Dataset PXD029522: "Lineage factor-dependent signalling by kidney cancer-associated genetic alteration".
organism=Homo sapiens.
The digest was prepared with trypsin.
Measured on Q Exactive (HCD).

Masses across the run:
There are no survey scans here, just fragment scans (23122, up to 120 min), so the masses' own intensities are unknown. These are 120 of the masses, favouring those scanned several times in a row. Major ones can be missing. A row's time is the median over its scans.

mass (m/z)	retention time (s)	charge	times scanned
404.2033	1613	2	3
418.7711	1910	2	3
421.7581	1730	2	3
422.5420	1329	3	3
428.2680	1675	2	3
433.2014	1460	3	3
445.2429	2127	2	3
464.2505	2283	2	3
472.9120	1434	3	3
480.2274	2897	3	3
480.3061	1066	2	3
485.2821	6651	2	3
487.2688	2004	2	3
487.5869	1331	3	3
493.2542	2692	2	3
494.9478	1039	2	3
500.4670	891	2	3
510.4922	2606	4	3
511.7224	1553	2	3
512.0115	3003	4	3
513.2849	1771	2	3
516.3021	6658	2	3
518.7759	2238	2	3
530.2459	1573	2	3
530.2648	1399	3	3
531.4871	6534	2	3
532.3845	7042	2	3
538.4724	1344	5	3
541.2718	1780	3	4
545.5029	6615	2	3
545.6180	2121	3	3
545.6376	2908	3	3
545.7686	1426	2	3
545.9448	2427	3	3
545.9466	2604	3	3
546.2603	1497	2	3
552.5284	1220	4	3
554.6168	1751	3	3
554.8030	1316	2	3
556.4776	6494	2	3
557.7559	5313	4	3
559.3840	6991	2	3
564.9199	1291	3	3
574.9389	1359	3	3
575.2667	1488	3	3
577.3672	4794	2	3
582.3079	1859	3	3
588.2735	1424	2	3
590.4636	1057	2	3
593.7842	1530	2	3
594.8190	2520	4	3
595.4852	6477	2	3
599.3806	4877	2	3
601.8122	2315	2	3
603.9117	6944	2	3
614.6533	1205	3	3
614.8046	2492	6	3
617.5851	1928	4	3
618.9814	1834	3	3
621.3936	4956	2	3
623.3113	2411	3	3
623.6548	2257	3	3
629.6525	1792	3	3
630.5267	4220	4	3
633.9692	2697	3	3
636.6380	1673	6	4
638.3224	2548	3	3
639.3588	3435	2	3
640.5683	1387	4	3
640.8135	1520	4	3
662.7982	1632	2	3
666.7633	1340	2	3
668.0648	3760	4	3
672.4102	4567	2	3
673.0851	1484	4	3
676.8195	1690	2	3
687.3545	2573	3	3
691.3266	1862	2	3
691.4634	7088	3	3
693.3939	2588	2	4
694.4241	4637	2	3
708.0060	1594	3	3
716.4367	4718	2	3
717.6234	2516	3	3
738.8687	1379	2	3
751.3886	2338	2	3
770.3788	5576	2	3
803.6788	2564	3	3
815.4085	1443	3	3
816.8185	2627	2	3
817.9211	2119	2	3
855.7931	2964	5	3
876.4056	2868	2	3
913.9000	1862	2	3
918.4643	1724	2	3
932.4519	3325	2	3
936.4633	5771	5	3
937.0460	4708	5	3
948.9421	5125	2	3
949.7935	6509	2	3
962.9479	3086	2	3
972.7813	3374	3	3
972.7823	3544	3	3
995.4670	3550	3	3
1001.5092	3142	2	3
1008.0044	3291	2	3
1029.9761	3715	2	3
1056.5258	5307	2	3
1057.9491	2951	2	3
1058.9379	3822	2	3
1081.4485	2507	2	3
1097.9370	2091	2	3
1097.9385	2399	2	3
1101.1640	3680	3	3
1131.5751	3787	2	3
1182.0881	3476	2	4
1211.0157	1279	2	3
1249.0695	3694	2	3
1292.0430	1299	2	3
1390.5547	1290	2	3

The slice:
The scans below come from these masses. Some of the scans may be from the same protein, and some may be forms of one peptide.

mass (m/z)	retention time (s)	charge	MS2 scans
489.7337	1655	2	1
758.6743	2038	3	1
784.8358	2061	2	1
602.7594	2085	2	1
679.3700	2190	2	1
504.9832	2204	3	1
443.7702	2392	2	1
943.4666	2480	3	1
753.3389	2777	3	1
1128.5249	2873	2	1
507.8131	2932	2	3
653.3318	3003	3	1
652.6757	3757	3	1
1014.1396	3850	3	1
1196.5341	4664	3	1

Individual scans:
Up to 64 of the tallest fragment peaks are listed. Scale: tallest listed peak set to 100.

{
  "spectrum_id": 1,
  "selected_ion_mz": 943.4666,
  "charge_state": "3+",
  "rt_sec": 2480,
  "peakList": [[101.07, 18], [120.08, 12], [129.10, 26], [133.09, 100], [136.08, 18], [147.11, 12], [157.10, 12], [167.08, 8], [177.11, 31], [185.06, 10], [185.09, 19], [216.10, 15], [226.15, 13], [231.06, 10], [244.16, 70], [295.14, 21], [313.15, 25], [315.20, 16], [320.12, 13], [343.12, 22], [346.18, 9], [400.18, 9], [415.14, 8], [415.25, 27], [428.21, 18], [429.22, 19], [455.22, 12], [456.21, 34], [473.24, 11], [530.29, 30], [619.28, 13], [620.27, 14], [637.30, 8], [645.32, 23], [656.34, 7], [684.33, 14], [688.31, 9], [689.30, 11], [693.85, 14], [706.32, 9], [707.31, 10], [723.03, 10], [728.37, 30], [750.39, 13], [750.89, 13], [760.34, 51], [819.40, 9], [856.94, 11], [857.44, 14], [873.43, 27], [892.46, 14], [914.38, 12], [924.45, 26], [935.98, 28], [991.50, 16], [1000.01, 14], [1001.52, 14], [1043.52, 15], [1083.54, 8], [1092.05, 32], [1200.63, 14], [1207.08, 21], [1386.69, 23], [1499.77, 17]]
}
Potential peptides: no confident match

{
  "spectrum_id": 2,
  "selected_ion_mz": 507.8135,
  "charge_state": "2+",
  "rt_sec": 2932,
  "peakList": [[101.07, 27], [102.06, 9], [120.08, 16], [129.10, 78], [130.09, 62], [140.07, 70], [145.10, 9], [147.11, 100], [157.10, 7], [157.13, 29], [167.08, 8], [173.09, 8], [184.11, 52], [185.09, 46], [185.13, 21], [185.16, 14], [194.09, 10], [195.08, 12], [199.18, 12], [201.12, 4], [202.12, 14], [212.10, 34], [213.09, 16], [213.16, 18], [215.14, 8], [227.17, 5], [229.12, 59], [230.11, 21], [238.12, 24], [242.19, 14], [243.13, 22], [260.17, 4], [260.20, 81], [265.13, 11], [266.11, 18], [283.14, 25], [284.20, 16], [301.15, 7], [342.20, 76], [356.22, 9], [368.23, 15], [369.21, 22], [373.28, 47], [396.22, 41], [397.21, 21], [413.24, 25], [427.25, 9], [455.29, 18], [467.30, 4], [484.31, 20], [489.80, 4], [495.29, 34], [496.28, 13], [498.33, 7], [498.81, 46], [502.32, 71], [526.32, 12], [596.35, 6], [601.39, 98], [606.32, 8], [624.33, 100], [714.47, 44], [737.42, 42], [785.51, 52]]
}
Potential peptides:
1. QTALVELLK (99%)
From: Albumin (ALB, P02769, Bos taurus), a common contaminant
Peak assignments:
147.11 → y(1)
624.33 → b(6)-H2O
601.39 → y(5)
260.20 → y(2)
129.10 → y(1)-H2O
342.20 → int LVE
502.32 → y(4)
130.09 → y(1)-NH3
229.12 → int VE
785.51 → y(7)
373.28 → y(3)
498.81 → prec-H2O 2+
714.47 → y(6)
737.42 → b(7)-H2O
396.22 → b(4)-H2O
212.10 → b(2)-H2O
495.29 → b(5)-H2O
157.13 → int AL-CO
101.07 → a(1)
413.24 → int ALVE
283.14 → b(3)-H2O
243.13 → int EL
397.21 → b(4)-NH3
230.11 → b(2)
185.13 → int AL
484.31 → y(4)-H2O
213.16 → int LV
455.29 → int LVEL
213.09 → b(2)-NH3
284.20 → int ALV
185.16 → int LV-CO
242.19 → y(2)-H2O
202.12 → a(2)
496.28 → b(5)-NH3
199.18 → int LL-CO
102.06 → E immonium
145.10 → int TA-CO
356.22 → int ELL
173.09 → int TA
215.14 → int EL-CO
301.15 → b(3)
227.17 → int LL
201.12 → int VE-CO

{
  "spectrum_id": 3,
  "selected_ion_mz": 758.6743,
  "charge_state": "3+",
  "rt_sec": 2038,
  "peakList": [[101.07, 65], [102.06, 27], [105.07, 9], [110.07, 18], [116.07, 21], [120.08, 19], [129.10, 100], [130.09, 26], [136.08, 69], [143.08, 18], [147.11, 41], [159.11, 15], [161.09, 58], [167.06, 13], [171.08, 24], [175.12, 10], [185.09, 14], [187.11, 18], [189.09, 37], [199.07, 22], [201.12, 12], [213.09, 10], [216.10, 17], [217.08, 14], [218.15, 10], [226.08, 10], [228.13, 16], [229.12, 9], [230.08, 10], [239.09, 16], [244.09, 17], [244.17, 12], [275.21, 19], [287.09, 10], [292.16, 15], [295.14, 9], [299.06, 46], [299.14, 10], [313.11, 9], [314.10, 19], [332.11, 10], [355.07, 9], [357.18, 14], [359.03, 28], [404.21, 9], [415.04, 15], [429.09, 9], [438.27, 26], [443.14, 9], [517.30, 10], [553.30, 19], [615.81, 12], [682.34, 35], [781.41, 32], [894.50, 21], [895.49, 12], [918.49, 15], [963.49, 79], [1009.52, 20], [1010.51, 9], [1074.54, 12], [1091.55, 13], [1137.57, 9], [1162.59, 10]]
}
Potential peptides:
1. TSQN[+0.9840]SELN[+0.9840]NM[+15.9949]QDLVEDYKK (25%)
2. TSQN[+0.9840]SELNN[+0.9840]M[+15.9949]QDLVEDYKK (25%)
3. TSQNSELN[+0.9840]N[+0.9840]M[+15.9949]QDLVEDYKK (25%)
4. TSQN[+0.9840]SELNNM[+15.9949]QDLVEDYKK at M+1 (5%)
5. none of these (20%)
From: Keratin, type II cytoskeletal 2 epidermal (KRT2, P35908) (or a close relative), a common contaminant
Peak assignments (best match):
129.10 → y(1)-H2O
136.08 → Y immonium
101.07 → Q immonium
161.09 → a(2)
147.11 → y(1)
189.09 → b(2)
682.34 → y(5)
781.41 → y(6)
102.06 → E immonium
130.09 → y(1)-NH3
438.27 → y(3)
171.08 → b(2)-H2O
1009.52 → y(8)
275.21 → y(2)
314.10 → int N[+0.9840]SE-H2O
553.30 → y(4)
357.18 → int QDL
332.11 → int N[+0.9840]SE
299.14 → b(3)-H2O
1137.57 → y(9)

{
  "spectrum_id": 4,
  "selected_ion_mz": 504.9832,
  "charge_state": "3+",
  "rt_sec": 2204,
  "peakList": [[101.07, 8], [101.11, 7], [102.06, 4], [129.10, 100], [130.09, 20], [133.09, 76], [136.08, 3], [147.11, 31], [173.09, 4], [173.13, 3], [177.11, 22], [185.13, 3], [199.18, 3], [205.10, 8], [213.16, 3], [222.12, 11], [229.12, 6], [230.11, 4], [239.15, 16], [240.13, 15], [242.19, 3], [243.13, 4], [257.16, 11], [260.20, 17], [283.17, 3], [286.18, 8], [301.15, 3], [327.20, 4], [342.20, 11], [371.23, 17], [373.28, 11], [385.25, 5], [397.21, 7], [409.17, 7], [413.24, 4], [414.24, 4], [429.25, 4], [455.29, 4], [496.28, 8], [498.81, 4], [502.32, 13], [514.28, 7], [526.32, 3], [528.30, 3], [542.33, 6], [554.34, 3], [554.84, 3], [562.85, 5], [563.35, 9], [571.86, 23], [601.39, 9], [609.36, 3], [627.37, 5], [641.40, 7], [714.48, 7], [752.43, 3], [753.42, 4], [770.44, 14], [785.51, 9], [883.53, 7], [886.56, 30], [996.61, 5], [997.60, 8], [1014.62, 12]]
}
Relative to scan 2, the neutral mass is about 498.32 Da heavier. The peaks in common include scan 2's y(1), y(2), y(3), y(4), y(5), y(6) and y(7).
Potential peptides:
1. Q[+0.9840]IKKQTALVELLK (98%)
From: Albumin (ALB, P02769, Bos taurus), a common contaminant
Peak assignments:
129.10 → y(1)-H2O
147.11 → y(1)
886.56 → y(8)
571.86 → y(10) 2+
177.11 → b(3)-H2O 2+
130.09 → y(1)-NH3
260.20 → y(2)
371.23 → b(3)
502.32 → y(4)
1014.62 → y(9)
373.28 → y(3)
342.20 → int LVE
563.35 → y(10)-NH3 2+
601.39 → y(5)
785.51 → y(7)
286.18 → int TAL
101.07 → Q immonium
997.60 → y(9)-NH3
101.11 → K immonium
714.48 → y(6)
562.85 → y(10)-H2O 2+
385.25 → int TALV
996.61 → y(9)-H2O
414.24 → int QTAL
102.06 → a(1)
455.29 → int LVEL
413.24 → int ALVE
498.81 → y(9)-H2O 2+
243.13 → b(2)
429.25 → int KQTA
242.19 → y(2)-H2O
301.15 → int QTA

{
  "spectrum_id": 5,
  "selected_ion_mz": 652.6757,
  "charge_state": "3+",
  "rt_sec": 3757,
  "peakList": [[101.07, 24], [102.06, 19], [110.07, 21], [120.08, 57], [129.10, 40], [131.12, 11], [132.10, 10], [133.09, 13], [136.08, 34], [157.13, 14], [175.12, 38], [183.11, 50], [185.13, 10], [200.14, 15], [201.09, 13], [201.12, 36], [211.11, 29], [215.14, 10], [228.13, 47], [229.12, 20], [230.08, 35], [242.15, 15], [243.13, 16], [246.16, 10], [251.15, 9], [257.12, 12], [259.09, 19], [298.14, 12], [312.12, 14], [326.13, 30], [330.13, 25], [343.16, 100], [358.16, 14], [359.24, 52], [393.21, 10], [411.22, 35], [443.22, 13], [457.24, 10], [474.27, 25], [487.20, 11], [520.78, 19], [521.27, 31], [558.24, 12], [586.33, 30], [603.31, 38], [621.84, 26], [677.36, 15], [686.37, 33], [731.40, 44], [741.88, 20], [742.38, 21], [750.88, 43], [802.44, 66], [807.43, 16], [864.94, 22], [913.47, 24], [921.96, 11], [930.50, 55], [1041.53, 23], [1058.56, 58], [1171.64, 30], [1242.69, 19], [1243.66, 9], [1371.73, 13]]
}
Potential peptides:
1. LNDLEEALQQAKEDLAR (99%)
From: Keratin, type II cytoskeletal 2 epidermal (KRT2, P35908) (or a close relative), a common contaminant
Peak assignments:
343.16 → b(3)
802.44 → y(7)
1058.56 → y(9)
930.50 → y(8)
359.24 → y(3)
228.13 → b(2)
731.40 → y(6)
750.88 → y(13) 2+
603.31 → y(5)
175.12 → y(1)
201.12 → int DL-CO
230.08 → int ND
686.37 → y(12) 2+
521.27 → y(9)-NH3 2+
586.33 → y(10) 2+
1171.64 → y(10)
326.13 → b(3)-NH3
211.11 → b(2)-NH3
621.84 → y(11) 2+
474.27 → y(4)
330.13 → int EEA
913.47 → y(8)-NH3
101.07 → Q immonium
1041.53 → y(9)-NH3
864.94 → y(15) 2+
742.38 → y(13)-NH3 2+
229.12 → int DL
741.88 → b(13) 2+
1242.69 → y(11)
102.06 → E immonium
259.09 → int EE
520.78 → y(9)-H2O 2+
243.13 → int LE
807.43 → y(14) 2+
200.14 → a(2)
677.36 → b(12) 2+
242.15 → int LQ
312.12 → int EEA-H2O
157.13 → int AL-CO
358.16 → int DLE
201.09 → int EA
1371.73 → y(12)
443.22 → int LEEA
257.12 → int QQ
487.20 → int DLEE
921.96 → y(16) 2+
457.24 → y(4)-NH3
393.21 → y(7)-NH3 2+
185.13 → int AL
246.16 → y(2)
215.14 → int LE-CO

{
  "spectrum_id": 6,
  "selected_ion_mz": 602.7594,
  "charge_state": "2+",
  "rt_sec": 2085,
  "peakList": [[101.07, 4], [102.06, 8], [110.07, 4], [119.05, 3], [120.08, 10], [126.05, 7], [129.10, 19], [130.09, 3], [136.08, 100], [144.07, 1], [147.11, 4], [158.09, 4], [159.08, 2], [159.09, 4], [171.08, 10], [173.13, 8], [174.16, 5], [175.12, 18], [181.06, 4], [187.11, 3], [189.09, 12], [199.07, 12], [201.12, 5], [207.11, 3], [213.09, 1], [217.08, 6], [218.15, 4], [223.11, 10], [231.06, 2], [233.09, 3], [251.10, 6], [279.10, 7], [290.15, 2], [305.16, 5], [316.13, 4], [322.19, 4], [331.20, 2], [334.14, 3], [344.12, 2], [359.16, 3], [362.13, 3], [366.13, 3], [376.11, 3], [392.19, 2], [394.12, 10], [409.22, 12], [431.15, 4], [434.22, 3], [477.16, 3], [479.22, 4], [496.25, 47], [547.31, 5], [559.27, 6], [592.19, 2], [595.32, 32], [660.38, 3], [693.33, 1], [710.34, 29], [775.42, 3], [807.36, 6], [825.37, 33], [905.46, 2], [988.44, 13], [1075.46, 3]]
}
Potential peptides:
1. ESYDDVSSFR (99%)
From: Probable rRNA-processing protein EBP2 (EBNA1BP2, Q99848)
Peak assignments:
136.08 → Y immonium
496.25 → y(4)
825.37 → y(7)
595.32 → y(5)
710.34 → y(6)
175.12 → y(1)
988.44 → y(8)
189.09 → a(2)
409.22 → y(3)
199.07 → b(2)-H2O
223.11 → int SY-CO
394.12 → int YDD
120.08 → F immonium
102.06 → a(1)
279.10 → int YD
251.10 → int SY
217.08 → b(2)
807.36 → y(7)-H2O
305.16 → y(2)-NH3
322.19 → y(2)
479.22 → y(4)-NH3
158.09 → y(1)-NH3
1075.46 → y(9)
477.16 → b(4)-H2O
362.13 → b(3)-H2O
187.11 → int VS
233.09 → int SY-H2O
366.13 → int SYD
231.06 → int DD
592.19 → b(5)-H2O
392.19 → y(3)-NH3

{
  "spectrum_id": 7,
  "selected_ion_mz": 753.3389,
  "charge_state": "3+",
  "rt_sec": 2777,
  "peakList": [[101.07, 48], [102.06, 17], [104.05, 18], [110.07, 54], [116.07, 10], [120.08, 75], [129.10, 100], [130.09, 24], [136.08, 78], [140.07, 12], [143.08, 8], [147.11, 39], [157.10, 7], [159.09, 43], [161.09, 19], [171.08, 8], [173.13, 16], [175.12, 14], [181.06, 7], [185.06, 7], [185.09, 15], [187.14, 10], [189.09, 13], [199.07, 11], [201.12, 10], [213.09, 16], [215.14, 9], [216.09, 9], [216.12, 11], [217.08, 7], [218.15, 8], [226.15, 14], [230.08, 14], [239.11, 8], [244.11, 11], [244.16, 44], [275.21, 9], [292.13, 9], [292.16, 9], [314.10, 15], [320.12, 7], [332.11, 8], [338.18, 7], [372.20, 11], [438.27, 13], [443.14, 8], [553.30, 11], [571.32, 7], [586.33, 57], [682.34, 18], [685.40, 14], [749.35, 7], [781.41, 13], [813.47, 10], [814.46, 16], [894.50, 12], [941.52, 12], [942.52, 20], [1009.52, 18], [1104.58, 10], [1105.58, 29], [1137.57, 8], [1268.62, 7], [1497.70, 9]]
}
Potential peptides:
1. TSQN[+0.9840]SELNN[+0.9840]MQDLVEDYKK (35%)
2. TSQN[+0.9840]SELN[+0.9840]NMQDLVEDYKK (30%)
3. TSQ[+0.9840]NSELNN[+0.9840]MQDLVEDYKK (15%)
4. TSQ[+0.9840]NSELN[+0.9840]NMQDLVEDYKK (10%)
Localization is not certain.
From: Keratin, type II cytoskeletal 2 epidermal (KRT2, P35908) (or a close relative), a common contaminant
Peak assignments (best match):
129.10 → y(1)-H2O
136.08 → Y immonium
101.07 → Q immonium
147.11 → y(1)
130.09 → y(1)-NH3
161.09 → a(2)
682.34 → y(5)
1009.52 → y(8)
104.05 → M immonium
102.06 → E immonium
314.10 → int N[+0.9840]SE-H2O
781.41 → y(6)
189.09 → b(2)
438.27 → y(3)
894.50 → y(7)
553.30 → y(4)
275.21 → y(2)
1497.70 → y(12)
332.11 → int N[+0.9840]SE
171.08 → b(2)-H2O
1137.57 → y(9)
1268.62 → y(10)
749.35 → y(12) 2+

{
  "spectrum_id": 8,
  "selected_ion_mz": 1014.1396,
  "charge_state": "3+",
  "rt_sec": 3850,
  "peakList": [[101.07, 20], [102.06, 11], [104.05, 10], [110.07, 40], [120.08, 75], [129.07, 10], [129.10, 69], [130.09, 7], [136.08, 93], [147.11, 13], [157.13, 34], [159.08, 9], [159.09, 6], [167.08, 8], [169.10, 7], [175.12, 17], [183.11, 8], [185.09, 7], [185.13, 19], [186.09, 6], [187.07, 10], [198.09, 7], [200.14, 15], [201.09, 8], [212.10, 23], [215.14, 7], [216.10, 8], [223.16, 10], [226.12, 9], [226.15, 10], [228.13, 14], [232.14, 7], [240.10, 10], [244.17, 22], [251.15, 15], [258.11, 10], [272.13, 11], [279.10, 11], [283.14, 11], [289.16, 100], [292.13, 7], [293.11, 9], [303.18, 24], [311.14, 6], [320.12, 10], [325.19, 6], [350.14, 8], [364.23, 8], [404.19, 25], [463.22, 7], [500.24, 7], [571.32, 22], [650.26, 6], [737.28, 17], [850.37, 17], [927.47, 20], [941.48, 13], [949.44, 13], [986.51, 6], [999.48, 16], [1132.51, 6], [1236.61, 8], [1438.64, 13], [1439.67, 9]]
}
Potential peptides:
1. ALYDAELSQMQTHISDTSVVLSMDN[+0.9840]NR at M+1 (90%)
From: Keratin, type II cytoskeletal 6B (KRT6B, P04259) (or a close relative), a common contaminant
Peak assignments:
289.16 → y(2)
136.08 → Y immonium
110.07 → H immonium
157.13 → a(2)
404.19 → y(3)
101.07 → Q immonium
185.13 → b(2)
737.28 → y(6)
175.12 → y(1)
850.37 → y(7)
251.15 → int HI
1438.64 → y(13)
949.44 → y(8)
102.06 → E immonium
279.10 → int YD
272.13 → y(2)-NH3
187.07 → int DA
223.16 → int HI-CO
104.05 → M immonium
159.08 → int DA-CO
216.10 → int SQ
201.09 → int AE
350.14 → int YDA
463.22 → b(4)
198.09 → int SQ-H2O
1132.51 → y(20) 2+
650.26 → y(5)

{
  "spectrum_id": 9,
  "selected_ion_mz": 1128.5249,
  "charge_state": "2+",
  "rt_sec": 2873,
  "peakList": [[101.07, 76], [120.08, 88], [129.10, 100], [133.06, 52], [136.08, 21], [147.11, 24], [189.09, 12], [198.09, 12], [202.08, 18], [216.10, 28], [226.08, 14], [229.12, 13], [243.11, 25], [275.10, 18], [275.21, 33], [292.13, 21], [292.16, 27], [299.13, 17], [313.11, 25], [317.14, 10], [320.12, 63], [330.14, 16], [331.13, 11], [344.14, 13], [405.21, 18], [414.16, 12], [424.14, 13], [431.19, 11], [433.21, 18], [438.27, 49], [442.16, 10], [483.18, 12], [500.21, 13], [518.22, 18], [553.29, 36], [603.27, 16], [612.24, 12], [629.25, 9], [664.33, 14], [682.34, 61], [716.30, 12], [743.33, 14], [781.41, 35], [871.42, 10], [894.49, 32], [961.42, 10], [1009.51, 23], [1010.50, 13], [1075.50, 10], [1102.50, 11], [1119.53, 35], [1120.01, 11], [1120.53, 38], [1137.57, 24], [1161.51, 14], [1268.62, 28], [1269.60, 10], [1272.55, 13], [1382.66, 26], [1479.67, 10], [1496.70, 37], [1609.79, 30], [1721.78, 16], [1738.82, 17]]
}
Potential peptides:
1. TSQNSELNNMQDLVEDYKK (99%)
From: Keratin, type II cytoskeletal 2 epidermal (KRT2, P35908) (or a close relative), a common contaminant
Peak assignments:
129.10 → y(1)-H2O
101.07 → Q immonium
682.34 → y(5)
438.27 → y(3)
1496.70 → y(12)
553.29 → y(4)
781.41 → y(6)
275.21 → y(2)
894.49 → y(7)
1609.79 → y(13)
1268.62 → y(10)
216.10 → int SQ
292.16 → int YK
1382.66 → y(11)
313.11 → int NSE-H2O
243.11 → int QN
1137.57 → y(9)
147.11 → y(1)
1009.51 → y(8)
136.08 → Y immonium
518.22 → b(5)
202.08 → int NS
1738.82 → y(14)
299.13 → b(3)-H2O
330.14 → int SQN
1721.78 → y(14)-NH3
664.33 → y(5)-H2O
344.14 → int VED
229.12 → int DL
500.21 → b(5)-H2O
198.09 → int SQ-H2O
189.09 → b(2)
414.16 → b(4)-NH3
431.19 → b(4)
331.13 → int NSE
1120.01 → prec-NH3 2+
317.14 → b(3)
1479.67 → y(12)-NH3
629.25 → b(6)-H2O

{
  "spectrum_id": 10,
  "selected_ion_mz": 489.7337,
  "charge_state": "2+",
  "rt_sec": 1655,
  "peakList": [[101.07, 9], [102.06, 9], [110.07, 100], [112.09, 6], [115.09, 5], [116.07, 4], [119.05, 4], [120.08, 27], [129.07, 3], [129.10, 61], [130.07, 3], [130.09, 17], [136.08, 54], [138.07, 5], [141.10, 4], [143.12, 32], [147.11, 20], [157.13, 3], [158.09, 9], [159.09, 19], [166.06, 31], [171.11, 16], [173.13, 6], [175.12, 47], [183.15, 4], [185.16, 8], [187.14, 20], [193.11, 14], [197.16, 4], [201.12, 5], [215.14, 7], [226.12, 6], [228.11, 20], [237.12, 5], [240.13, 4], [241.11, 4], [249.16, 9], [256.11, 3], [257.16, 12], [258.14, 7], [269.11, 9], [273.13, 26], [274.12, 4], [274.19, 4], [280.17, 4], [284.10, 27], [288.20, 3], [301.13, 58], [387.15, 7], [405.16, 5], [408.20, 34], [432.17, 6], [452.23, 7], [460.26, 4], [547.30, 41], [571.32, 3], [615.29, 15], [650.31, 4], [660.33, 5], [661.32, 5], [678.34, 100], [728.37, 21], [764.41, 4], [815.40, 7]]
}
Potential peptides:
1. YHMQMLR (99%)
From: Voltage-gated inwardly rectifying potassium channel KCNH7 (KCNH7, Q9NS40)
Peak assignments:
110.07 → H immonium
678.34 → y(5)
301.13 → b(2)
136.08 → Y immonium
175.12 → y(1)
547.30 → y(4)
408.20 → y(6) 2+
273.13 → a(2)
158.09 → y(1)-NH3
269.11 → int HM
101.07 → Q immonium
815.40 → y(6)
112.09 → R-NH3 immonium
432.17 → b(3)
661.32 → y(5)-NH3
241.11 → int HM-CO
288.20 → y(2)

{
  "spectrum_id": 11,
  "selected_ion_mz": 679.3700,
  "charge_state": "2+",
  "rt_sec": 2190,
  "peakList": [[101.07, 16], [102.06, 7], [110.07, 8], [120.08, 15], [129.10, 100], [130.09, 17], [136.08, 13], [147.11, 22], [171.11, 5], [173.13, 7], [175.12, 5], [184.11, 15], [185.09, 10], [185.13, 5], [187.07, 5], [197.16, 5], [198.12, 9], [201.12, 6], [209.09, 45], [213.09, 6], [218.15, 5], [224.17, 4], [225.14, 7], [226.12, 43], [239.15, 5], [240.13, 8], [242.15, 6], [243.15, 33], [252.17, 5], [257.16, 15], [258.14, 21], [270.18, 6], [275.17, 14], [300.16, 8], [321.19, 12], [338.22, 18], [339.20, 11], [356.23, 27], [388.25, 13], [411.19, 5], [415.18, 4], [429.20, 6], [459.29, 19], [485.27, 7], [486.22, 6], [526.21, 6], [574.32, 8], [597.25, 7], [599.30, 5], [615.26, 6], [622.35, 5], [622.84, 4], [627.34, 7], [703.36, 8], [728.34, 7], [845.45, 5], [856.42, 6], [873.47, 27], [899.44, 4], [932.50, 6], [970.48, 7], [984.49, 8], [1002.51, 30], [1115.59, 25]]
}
Potential peptides:
1. NKLEGLEDALQK (99%)
From: Keratin, type II cytoskeletal 6B (KRT6B, P04259) (or a close relative), a common contaminant
Peak assignments:
129.10 → y(1)-H2O
226.12 → b(2)-NH3
243.15 → b(2)
1002.51 → y(9)
873.47 → y(8)
356.23 → b(3)
1115.59 → y(10)
147.11 → y(1)
258.14 → y(2)-NH3
459.29 → y(4)
338.22 → b(3)-H2O
130.09 → y(1)-NH3
101.07 → Q immonium
257.16 → y(2)-H2O
275.17 → y(2)
388.25 → y(3)
339.20 → b(3)-NH3
574.32 → y(5)
703.36 → y(6)
300.16 → int LEG
984.49 → y(9)-H2O
102.06 → E immonium
970.48 → b(9)
225.14 → b(2)-H2O
485.27 → b(4)
242.15 → int LQ
429.20 → int EGLE
171.11 → int GL
187.07 → int EG
185.13 → int AL
622.35 → y(11) 2+
899.44 → b(8)
415.18 → int GLED

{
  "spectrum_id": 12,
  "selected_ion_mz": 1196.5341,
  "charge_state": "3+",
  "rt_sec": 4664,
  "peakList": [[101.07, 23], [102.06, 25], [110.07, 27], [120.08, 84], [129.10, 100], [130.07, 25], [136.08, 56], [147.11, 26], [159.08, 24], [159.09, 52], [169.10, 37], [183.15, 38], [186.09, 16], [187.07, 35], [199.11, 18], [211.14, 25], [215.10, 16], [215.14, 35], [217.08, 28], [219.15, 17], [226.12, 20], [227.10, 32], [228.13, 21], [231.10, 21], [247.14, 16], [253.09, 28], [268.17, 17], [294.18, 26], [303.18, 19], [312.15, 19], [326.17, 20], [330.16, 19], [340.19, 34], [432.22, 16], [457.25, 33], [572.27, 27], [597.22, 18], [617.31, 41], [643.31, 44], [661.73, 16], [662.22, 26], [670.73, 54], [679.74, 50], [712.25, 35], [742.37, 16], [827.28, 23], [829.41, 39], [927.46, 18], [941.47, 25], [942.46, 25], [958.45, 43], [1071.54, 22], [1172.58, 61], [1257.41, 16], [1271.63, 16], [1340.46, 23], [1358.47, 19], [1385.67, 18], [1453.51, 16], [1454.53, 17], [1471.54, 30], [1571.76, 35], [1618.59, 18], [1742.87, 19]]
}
Potential peptides:
1. HDSEQDN[+0.9840]SDNNTIFVQ[+0.9840]GLGENVTIESVADYFK (50%)
2. HDSEQDN[+0.9840]SDNNTIFVQGLGENVTIESVADYFK at M+1 (35%)
3. HDSEQDN[+0.9840]SDNNTIFVQGLGEN[+0.9840]VTIESVADYFK (10%)
From: RNA-binding protein FUS (FUS, P35637)
Peak assignments (best match):
129.10 → y(1)-H2O
120.08 → F immonium
1172.58 → y(10)
136.08 → Y immonium
670.73 → b(12)-H2O 2+
679.74 → b(12) 2+
643.31 → y(5)
958.45 → y(8)
829.41 → y(7)
187.07 → int Q[+0.9840]G
215.14 → int TI
712.25 → b(6)
1571.76 → y(14)
457.25 → y(3)
1471.54 → b(13)
253.09 → b(2)
217.08 → int SE
110.07 → H immonium
572.27 → y(4)
147.11 → y(1)
294.18 → y(2)
102.06 → E immonium
159.08 → int Q[+0.9840]G-CO
1340.46 → b(12)-H2O
101.07 → Q immonium
827.28 → b(7)
1071.54 → y(9)
228.13 → int GLG
1358.47 → b(12)
312.15 → int IES-H2O
330.16 → int IES
1385.67 → y(12)
597.22 → b(5)
927.46 → y(17)-NH3 2+
219.15 → int FV-CO
1454.53 → b(13)-NH3
742.37 → y(6)
247.14 → int FV
1257.41 → b(11)
1271.63 → y(11)

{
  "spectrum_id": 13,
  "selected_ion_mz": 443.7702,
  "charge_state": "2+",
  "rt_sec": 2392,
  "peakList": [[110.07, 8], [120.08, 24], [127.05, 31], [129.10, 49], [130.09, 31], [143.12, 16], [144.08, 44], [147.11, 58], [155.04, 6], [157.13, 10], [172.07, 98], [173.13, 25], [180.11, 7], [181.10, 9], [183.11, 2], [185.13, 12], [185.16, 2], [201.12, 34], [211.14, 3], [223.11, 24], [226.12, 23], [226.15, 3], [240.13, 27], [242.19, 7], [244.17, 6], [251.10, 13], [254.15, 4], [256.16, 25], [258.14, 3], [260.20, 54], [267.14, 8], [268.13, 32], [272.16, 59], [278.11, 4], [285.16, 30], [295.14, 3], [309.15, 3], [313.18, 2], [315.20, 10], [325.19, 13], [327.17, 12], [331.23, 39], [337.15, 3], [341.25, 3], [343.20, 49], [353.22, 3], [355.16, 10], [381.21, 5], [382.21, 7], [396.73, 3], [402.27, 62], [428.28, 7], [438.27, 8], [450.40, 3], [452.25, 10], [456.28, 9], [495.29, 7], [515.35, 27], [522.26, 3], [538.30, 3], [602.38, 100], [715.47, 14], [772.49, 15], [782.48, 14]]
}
Potential peptides:
1. NGLSLAALK (99%)
From: Histone H1.5 (H1-5, P16401)
Peak assignments:
602.38 → y(6)
172.07 → b(2)
402.27 → y(4)
272.16 → int SLA
147.11 → y(1)
260.20 → y(2)
343.20 → int SLAA
129.10 → y(1)-H2O
144.08 → a(2)
331.23 → y(3)
201.12 → int LS
268.13 → b(3)-NH3
130.09 → y(1)-NH3
285.16 → b(3)
240.13 → int GLS-H2O
515.35 → y(5)
256.16 → int LAA
173.13 → int LS-CO
772.49 → y(8)
715.47 → y(7)
185.13 → int LA
157.13 → int LA-CO
355.16 → b(4)-NH3
267.14 → b(3)-H2O
242.19 → y(2)-H2O
155.04 → b(2)-NH3
254.15 → int SLA-H2O
258.14 → int GLS
538.30 → b(6)-H2O
183.11 → int LS-H2O

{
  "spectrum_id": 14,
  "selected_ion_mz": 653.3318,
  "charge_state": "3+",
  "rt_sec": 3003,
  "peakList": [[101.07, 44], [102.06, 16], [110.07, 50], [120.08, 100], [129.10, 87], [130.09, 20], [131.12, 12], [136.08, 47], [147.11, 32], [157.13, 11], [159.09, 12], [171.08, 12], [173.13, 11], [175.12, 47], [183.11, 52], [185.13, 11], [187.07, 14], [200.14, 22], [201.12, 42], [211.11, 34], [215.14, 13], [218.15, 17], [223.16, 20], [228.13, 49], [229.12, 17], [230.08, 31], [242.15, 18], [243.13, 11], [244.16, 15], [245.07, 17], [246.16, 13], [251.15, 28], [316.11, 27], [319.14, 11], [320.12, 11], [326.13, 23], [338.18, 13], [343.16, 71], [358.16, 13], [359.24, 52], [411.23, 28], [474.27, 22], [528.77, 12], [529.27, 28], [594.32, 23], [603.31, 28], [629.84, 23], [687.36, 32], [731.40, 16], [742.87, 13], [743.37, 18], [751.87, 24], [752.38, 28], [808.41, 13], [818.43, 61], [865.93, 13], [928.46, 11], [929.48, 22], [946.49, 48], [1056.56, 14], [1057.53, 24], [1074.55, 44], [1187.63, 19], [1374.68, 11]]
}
Relative to scan 5, the neutral mass is about 1.97 Da heavier. Recurring here: scan 5's b(2), b(3), y(1), y(2), y(3), y(4), y(5) and y(6). Moved by the same mass, divided by the ion's charge: scan 5's y(12) 2+ to 687.36, y(13) 2+ to 751.87, y(14) 2+ to 808.41, y(15) 2+ to 865.93.
Potential peptides:
1. LNDLEEALQ[+0.9840]Q[+0.9840]AKEDLAR (90%)
From: Keratin, type II cytoskeletal 2 epidermal (KRT2, P35908) (or a close relative), a common contaminant
Peak assignments:
343.16 → b(3)
359.24 → y(3)
228.13 → b(2)
175.12 → y(1)
211.11 → b(2)-NH3
687.36 → y(12) 2+
603.31 → y(5)
752.38 → y(13) 2+ iso1
751.87 → y(13) 2+
326.13 → b(3)-NH3
474.27 → y(4)
200.14 → a(2)
743.37 → y(13)-NH3 2+
102.06 → E immonium
731.40 → y(6)
865.93 → y(15) 2+
246.16 → y(2)
808.41 → y(14) 2+
358.16 → int DLE

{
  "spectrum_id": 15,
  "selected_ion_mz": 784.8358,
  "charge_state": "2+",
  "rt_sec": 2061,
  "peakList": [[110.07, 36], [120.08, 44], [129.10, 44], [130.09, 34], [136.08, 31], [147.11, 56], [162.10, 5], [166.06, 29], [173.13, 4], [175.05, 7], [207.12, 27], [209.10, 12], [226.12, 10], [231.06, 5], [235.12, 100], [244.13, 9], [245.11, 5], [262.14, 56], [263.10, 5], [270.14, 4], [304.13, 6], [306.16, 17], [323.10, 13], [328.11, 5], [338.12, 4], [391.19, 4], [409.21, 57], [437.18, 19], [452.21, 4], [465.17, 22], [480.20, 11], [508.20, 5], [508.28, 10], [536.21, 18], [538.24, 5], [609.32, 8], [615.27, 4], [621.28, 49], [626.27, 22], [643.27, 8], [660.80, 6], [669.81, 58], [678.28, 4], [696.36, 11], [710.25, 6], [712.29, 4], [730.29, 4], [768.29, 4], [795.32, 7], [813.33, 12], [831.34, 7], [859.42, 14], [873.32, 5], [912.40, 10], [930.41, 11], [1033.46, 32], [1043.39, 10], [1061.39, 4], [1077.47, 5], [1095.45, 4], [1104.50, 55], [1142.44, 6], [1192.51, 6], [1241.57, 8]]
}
Potential peptides:
1. DDPHAC[+71.0371]YSTVFDK (90%)
From: Albumin (ALB, P02769, Bos taurus), a common contaminant
Peak assignments:
235.12 → int PH
669.81 → y(11) 2+
409.21 → y(3)
147.11 → y(1)
262.14 → y(2)
1104.50 → y(9)
621.28 → y(10) 2+
129.10 → y(1)-H2O
120.08 → F immonium
110.07 → H immonium
130.09 → y(1)-NH3
1033.46 → y(8)
136.08 → Y immonium
207.12 → int PH-CO
465.17 → b(4)
437.18 → a(4)
536.21 → b(5)
306.16 → int PHA
859.42 → y(7)
209.10 → int HA
696.36 → y(6)
480.20 → int PHAC[+71.0371]
508.28 → y(4)
1043.39 → b(9)-H2O
244.13 → y(2)-H2O
1241.57 → y(10)
609.32 → y(5)
643.27 → int PHAC[+71.0371]Y
710.25 → b(6)
660.80 → y(11)-H2O 2+
873.32 → b(7)
263.10 → int FD
328.11 → b(3)
245.11 → y(2)-NH3
231.06 → b(2)
730.29 → int PHAC[+71.0371]YS
391.19 → y(3)-H2O
338.12 → int C[+71.0371]Y
1061.39 → b(9)

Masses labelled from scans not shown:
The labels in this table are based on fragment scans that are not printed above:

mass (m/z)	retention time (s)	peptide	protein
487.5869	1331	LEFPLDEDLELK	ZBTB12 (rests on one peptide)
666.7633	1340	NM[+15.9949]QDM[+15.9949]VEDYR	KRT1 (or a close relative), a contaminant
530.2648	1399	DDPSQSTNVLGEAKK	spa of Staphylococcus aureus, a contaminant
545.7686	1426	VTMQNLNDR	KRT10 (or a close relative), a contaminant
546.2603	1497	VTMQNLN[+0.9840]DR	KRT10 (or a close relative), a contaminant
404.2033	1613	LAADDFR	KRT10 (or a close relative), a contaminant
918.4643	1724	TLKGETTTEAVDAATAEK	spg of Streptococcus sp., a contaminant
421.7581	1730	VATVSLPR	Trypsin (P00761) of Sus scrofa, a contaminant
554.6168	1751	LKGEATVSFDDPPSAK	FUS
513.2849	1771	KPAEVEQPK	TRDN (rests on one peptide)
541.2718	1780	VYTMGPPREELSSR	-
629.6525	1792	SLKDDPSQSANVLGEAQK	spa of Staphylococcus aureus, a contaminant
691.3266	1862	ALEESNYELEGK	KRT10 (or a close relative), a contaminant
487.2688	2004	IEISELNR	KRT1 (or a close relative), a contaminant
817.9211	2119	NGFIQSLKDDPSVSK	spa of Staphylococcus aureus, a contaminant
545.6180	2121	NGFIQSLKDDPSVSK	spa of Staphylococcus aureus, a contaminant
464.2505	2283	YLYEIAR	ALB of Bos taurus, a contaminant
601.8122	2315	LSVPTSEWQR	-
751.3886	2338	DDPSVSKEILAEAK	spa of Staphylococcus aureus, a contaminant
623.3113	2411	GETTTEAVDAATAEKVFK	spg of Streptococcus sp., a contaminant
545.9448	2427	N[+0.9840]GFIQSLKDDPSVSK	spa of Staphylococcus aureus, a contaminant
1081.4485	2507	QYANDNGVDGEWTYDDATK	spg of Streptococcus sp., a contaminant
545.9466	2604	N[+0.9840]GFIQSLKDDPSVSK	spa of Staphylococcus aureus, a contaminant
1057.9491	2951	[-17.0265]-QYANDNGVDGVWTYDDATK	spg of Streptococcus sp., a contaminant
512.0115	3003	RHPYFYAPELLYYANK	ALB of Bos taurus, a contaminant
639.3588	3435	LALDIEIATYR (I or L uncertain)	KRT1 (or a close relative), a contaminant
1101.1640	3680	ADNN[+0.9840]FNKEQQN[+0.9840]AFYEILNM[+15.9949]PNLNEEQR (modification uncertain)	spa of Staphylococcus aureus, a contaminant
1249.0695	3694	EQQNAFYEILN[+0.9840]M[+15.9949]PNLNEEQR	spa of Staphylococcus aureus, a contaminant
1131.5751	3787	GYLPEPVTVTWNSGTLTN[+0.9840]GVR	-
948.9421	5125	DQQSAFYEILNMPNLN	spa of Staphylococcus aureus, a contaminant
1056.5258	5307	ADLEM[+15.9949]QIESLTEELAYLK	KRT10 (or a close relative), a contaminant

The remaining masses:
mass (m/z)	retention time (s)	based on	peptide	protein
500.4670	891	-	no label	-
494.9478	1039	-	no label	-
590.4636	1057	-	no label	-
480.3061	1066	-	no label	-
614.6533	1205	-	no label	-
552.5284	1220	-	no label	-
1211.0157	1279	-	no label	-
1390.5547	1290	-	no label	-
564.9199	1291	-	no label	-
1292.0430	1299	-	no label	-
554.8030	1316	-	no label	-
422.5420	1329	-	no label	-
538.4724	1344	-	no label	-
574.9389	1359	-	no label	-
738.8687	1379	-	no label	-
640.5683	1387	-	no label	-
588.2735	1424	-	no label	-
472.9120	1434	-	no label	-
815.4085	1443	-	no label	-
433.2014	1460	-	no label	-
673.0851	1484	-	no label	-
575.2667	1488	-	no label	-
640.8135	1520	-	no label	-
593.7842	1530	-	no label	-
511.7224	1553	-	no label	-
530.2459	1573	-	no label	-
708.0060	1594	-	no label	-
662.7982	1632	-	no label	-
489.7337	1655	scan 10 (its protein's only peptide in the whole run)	YHMQMLR	KCNH7 (rests on one peptide)
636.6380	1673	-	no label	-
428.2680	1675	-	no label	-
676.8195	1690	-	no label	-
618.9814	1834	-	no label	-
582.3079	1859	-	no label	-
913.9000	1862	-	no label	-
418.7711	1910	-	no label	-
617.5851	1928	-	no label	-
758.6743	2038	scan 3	TSQN[+0.9840]SELN[+0.9840]NM[+15.9949]QDLVEDYKK (modification uncertain)	KRT2 (or a close relative), a contaminant
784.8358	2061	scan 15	DDPHAC[+71.0371]YSTVFDK	ALB of Bos taurus, a contaminant
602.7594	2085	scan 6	ESYDDVSSFR	EBNA1BP2
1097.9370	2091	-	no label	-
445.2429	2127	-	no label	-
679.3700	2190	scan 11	NKLEGLEDALQK	KRT6B (or a close relative), a contaminant
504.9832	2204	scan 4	Q[+0.9840]IKKQTALVELLK	ALB of Bos taurus, a contaminant
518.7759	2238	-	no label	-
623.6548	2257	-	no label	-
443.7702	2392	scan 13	NGLSLAALK	H1-5
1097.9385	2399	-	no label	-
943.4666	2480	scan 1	no label	-
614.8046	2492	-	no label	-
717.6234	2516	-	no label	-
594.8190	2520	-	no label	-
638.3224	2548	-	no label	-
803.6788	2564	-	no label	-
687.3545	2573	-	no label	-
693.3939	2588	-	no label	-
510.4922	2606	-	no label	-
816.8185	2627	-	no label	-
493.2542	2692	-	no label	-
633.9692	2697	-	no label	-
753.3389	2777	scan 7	TSQN[+0.9840]SELNN[+0.9840]MQDLVEDYKK (site uncertain)	KRT2 (or a close relative), a contaminant
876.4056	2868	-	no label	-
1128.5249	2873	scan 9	TSQNSELNNMQDLVEDYKK	KRT2 (or a close relative), a contaminant
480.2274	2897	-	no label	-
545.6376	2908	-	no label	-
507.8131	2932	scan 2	QTALVELLK	ALB of Bos taurus, a contaminant
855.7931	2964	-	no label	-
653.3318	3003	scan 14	LNDLEEALQ[+0.9840]Q[+0.9840]AKEDLAR	KRT2 (or a close relative), a contaminant
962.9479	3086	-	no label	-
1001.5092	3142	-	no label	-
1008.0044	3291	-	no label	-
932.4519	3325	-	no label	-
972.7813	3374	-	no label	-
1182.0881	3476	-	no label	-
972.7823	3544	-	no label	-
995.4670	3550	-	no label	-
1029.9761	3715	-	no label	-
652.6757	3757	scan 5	LNDLEEALQQAKEDLAR	KRT2 (or a close relative), a contaminant
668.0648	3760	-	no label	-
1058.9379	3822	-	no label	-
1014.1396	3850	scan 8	ALYDAELSQMQTHISDTSVVLSMDN[+0.9840]NR at M+1	KRT6B (or a close relative), a contaminant
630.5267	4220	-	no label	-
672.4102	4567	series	probably an ethoxylated polymer, one of a series with steps of C2H4O	-
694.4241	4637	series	probably an ethoxylated polymer, one of a series with steps of C2H4O	-
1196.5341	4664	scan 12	HDSEQDN[+0.9840]SDNNTIFVQ[+0.9840]GLGENVTIESVADYFK (modification uncertain)	FUS
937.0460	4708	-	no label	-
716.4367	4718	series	probably an ethoxylated polymer, one of a series with steps of C2H4O	-
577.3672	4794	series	probably an ethoxylated polymer, one of a series with steps of C2H4O	-
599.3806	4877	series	probably an ethoxylated polymer, one of a series with steps of C2H4O	-
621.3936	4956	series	probably an ethoxylated polymer, one of a series with steps of C2H4O	-
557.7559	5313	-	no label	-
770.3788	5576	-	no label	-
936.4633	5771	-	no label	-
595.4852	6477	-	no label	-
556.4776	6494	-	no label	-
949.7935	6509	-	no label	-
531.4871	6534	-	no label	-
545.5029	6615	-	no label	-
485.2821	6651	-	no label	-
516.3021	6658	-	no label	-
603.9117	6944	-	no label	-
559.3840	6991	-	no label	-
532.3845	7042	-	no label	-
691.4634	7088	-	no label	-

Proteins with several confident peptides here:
- Scans 2, 4 and 15: 3 peptides of Albumin (ALB, P02769, Bos taurus), a common contaminant. These scans cover residues 387-399 and 545-557 of its 607 residues.
- Scans 3, 5, 7, 9 and 14: 2 peptides of Keratin, type II cytoskeletal 2 epidermal (KRT2, P35908), a common contaminant. These scans cover residues 248-266 and 442-458 of its 639 residues.
- Scans 8 and 11: 2 peptides of Keratin, type II cytoskeletal 6B (KRT6B, P04259), a common contaminant. These scans cover residues 300-326 and 425-436 of its 564 residues. Each could also come from a close relative.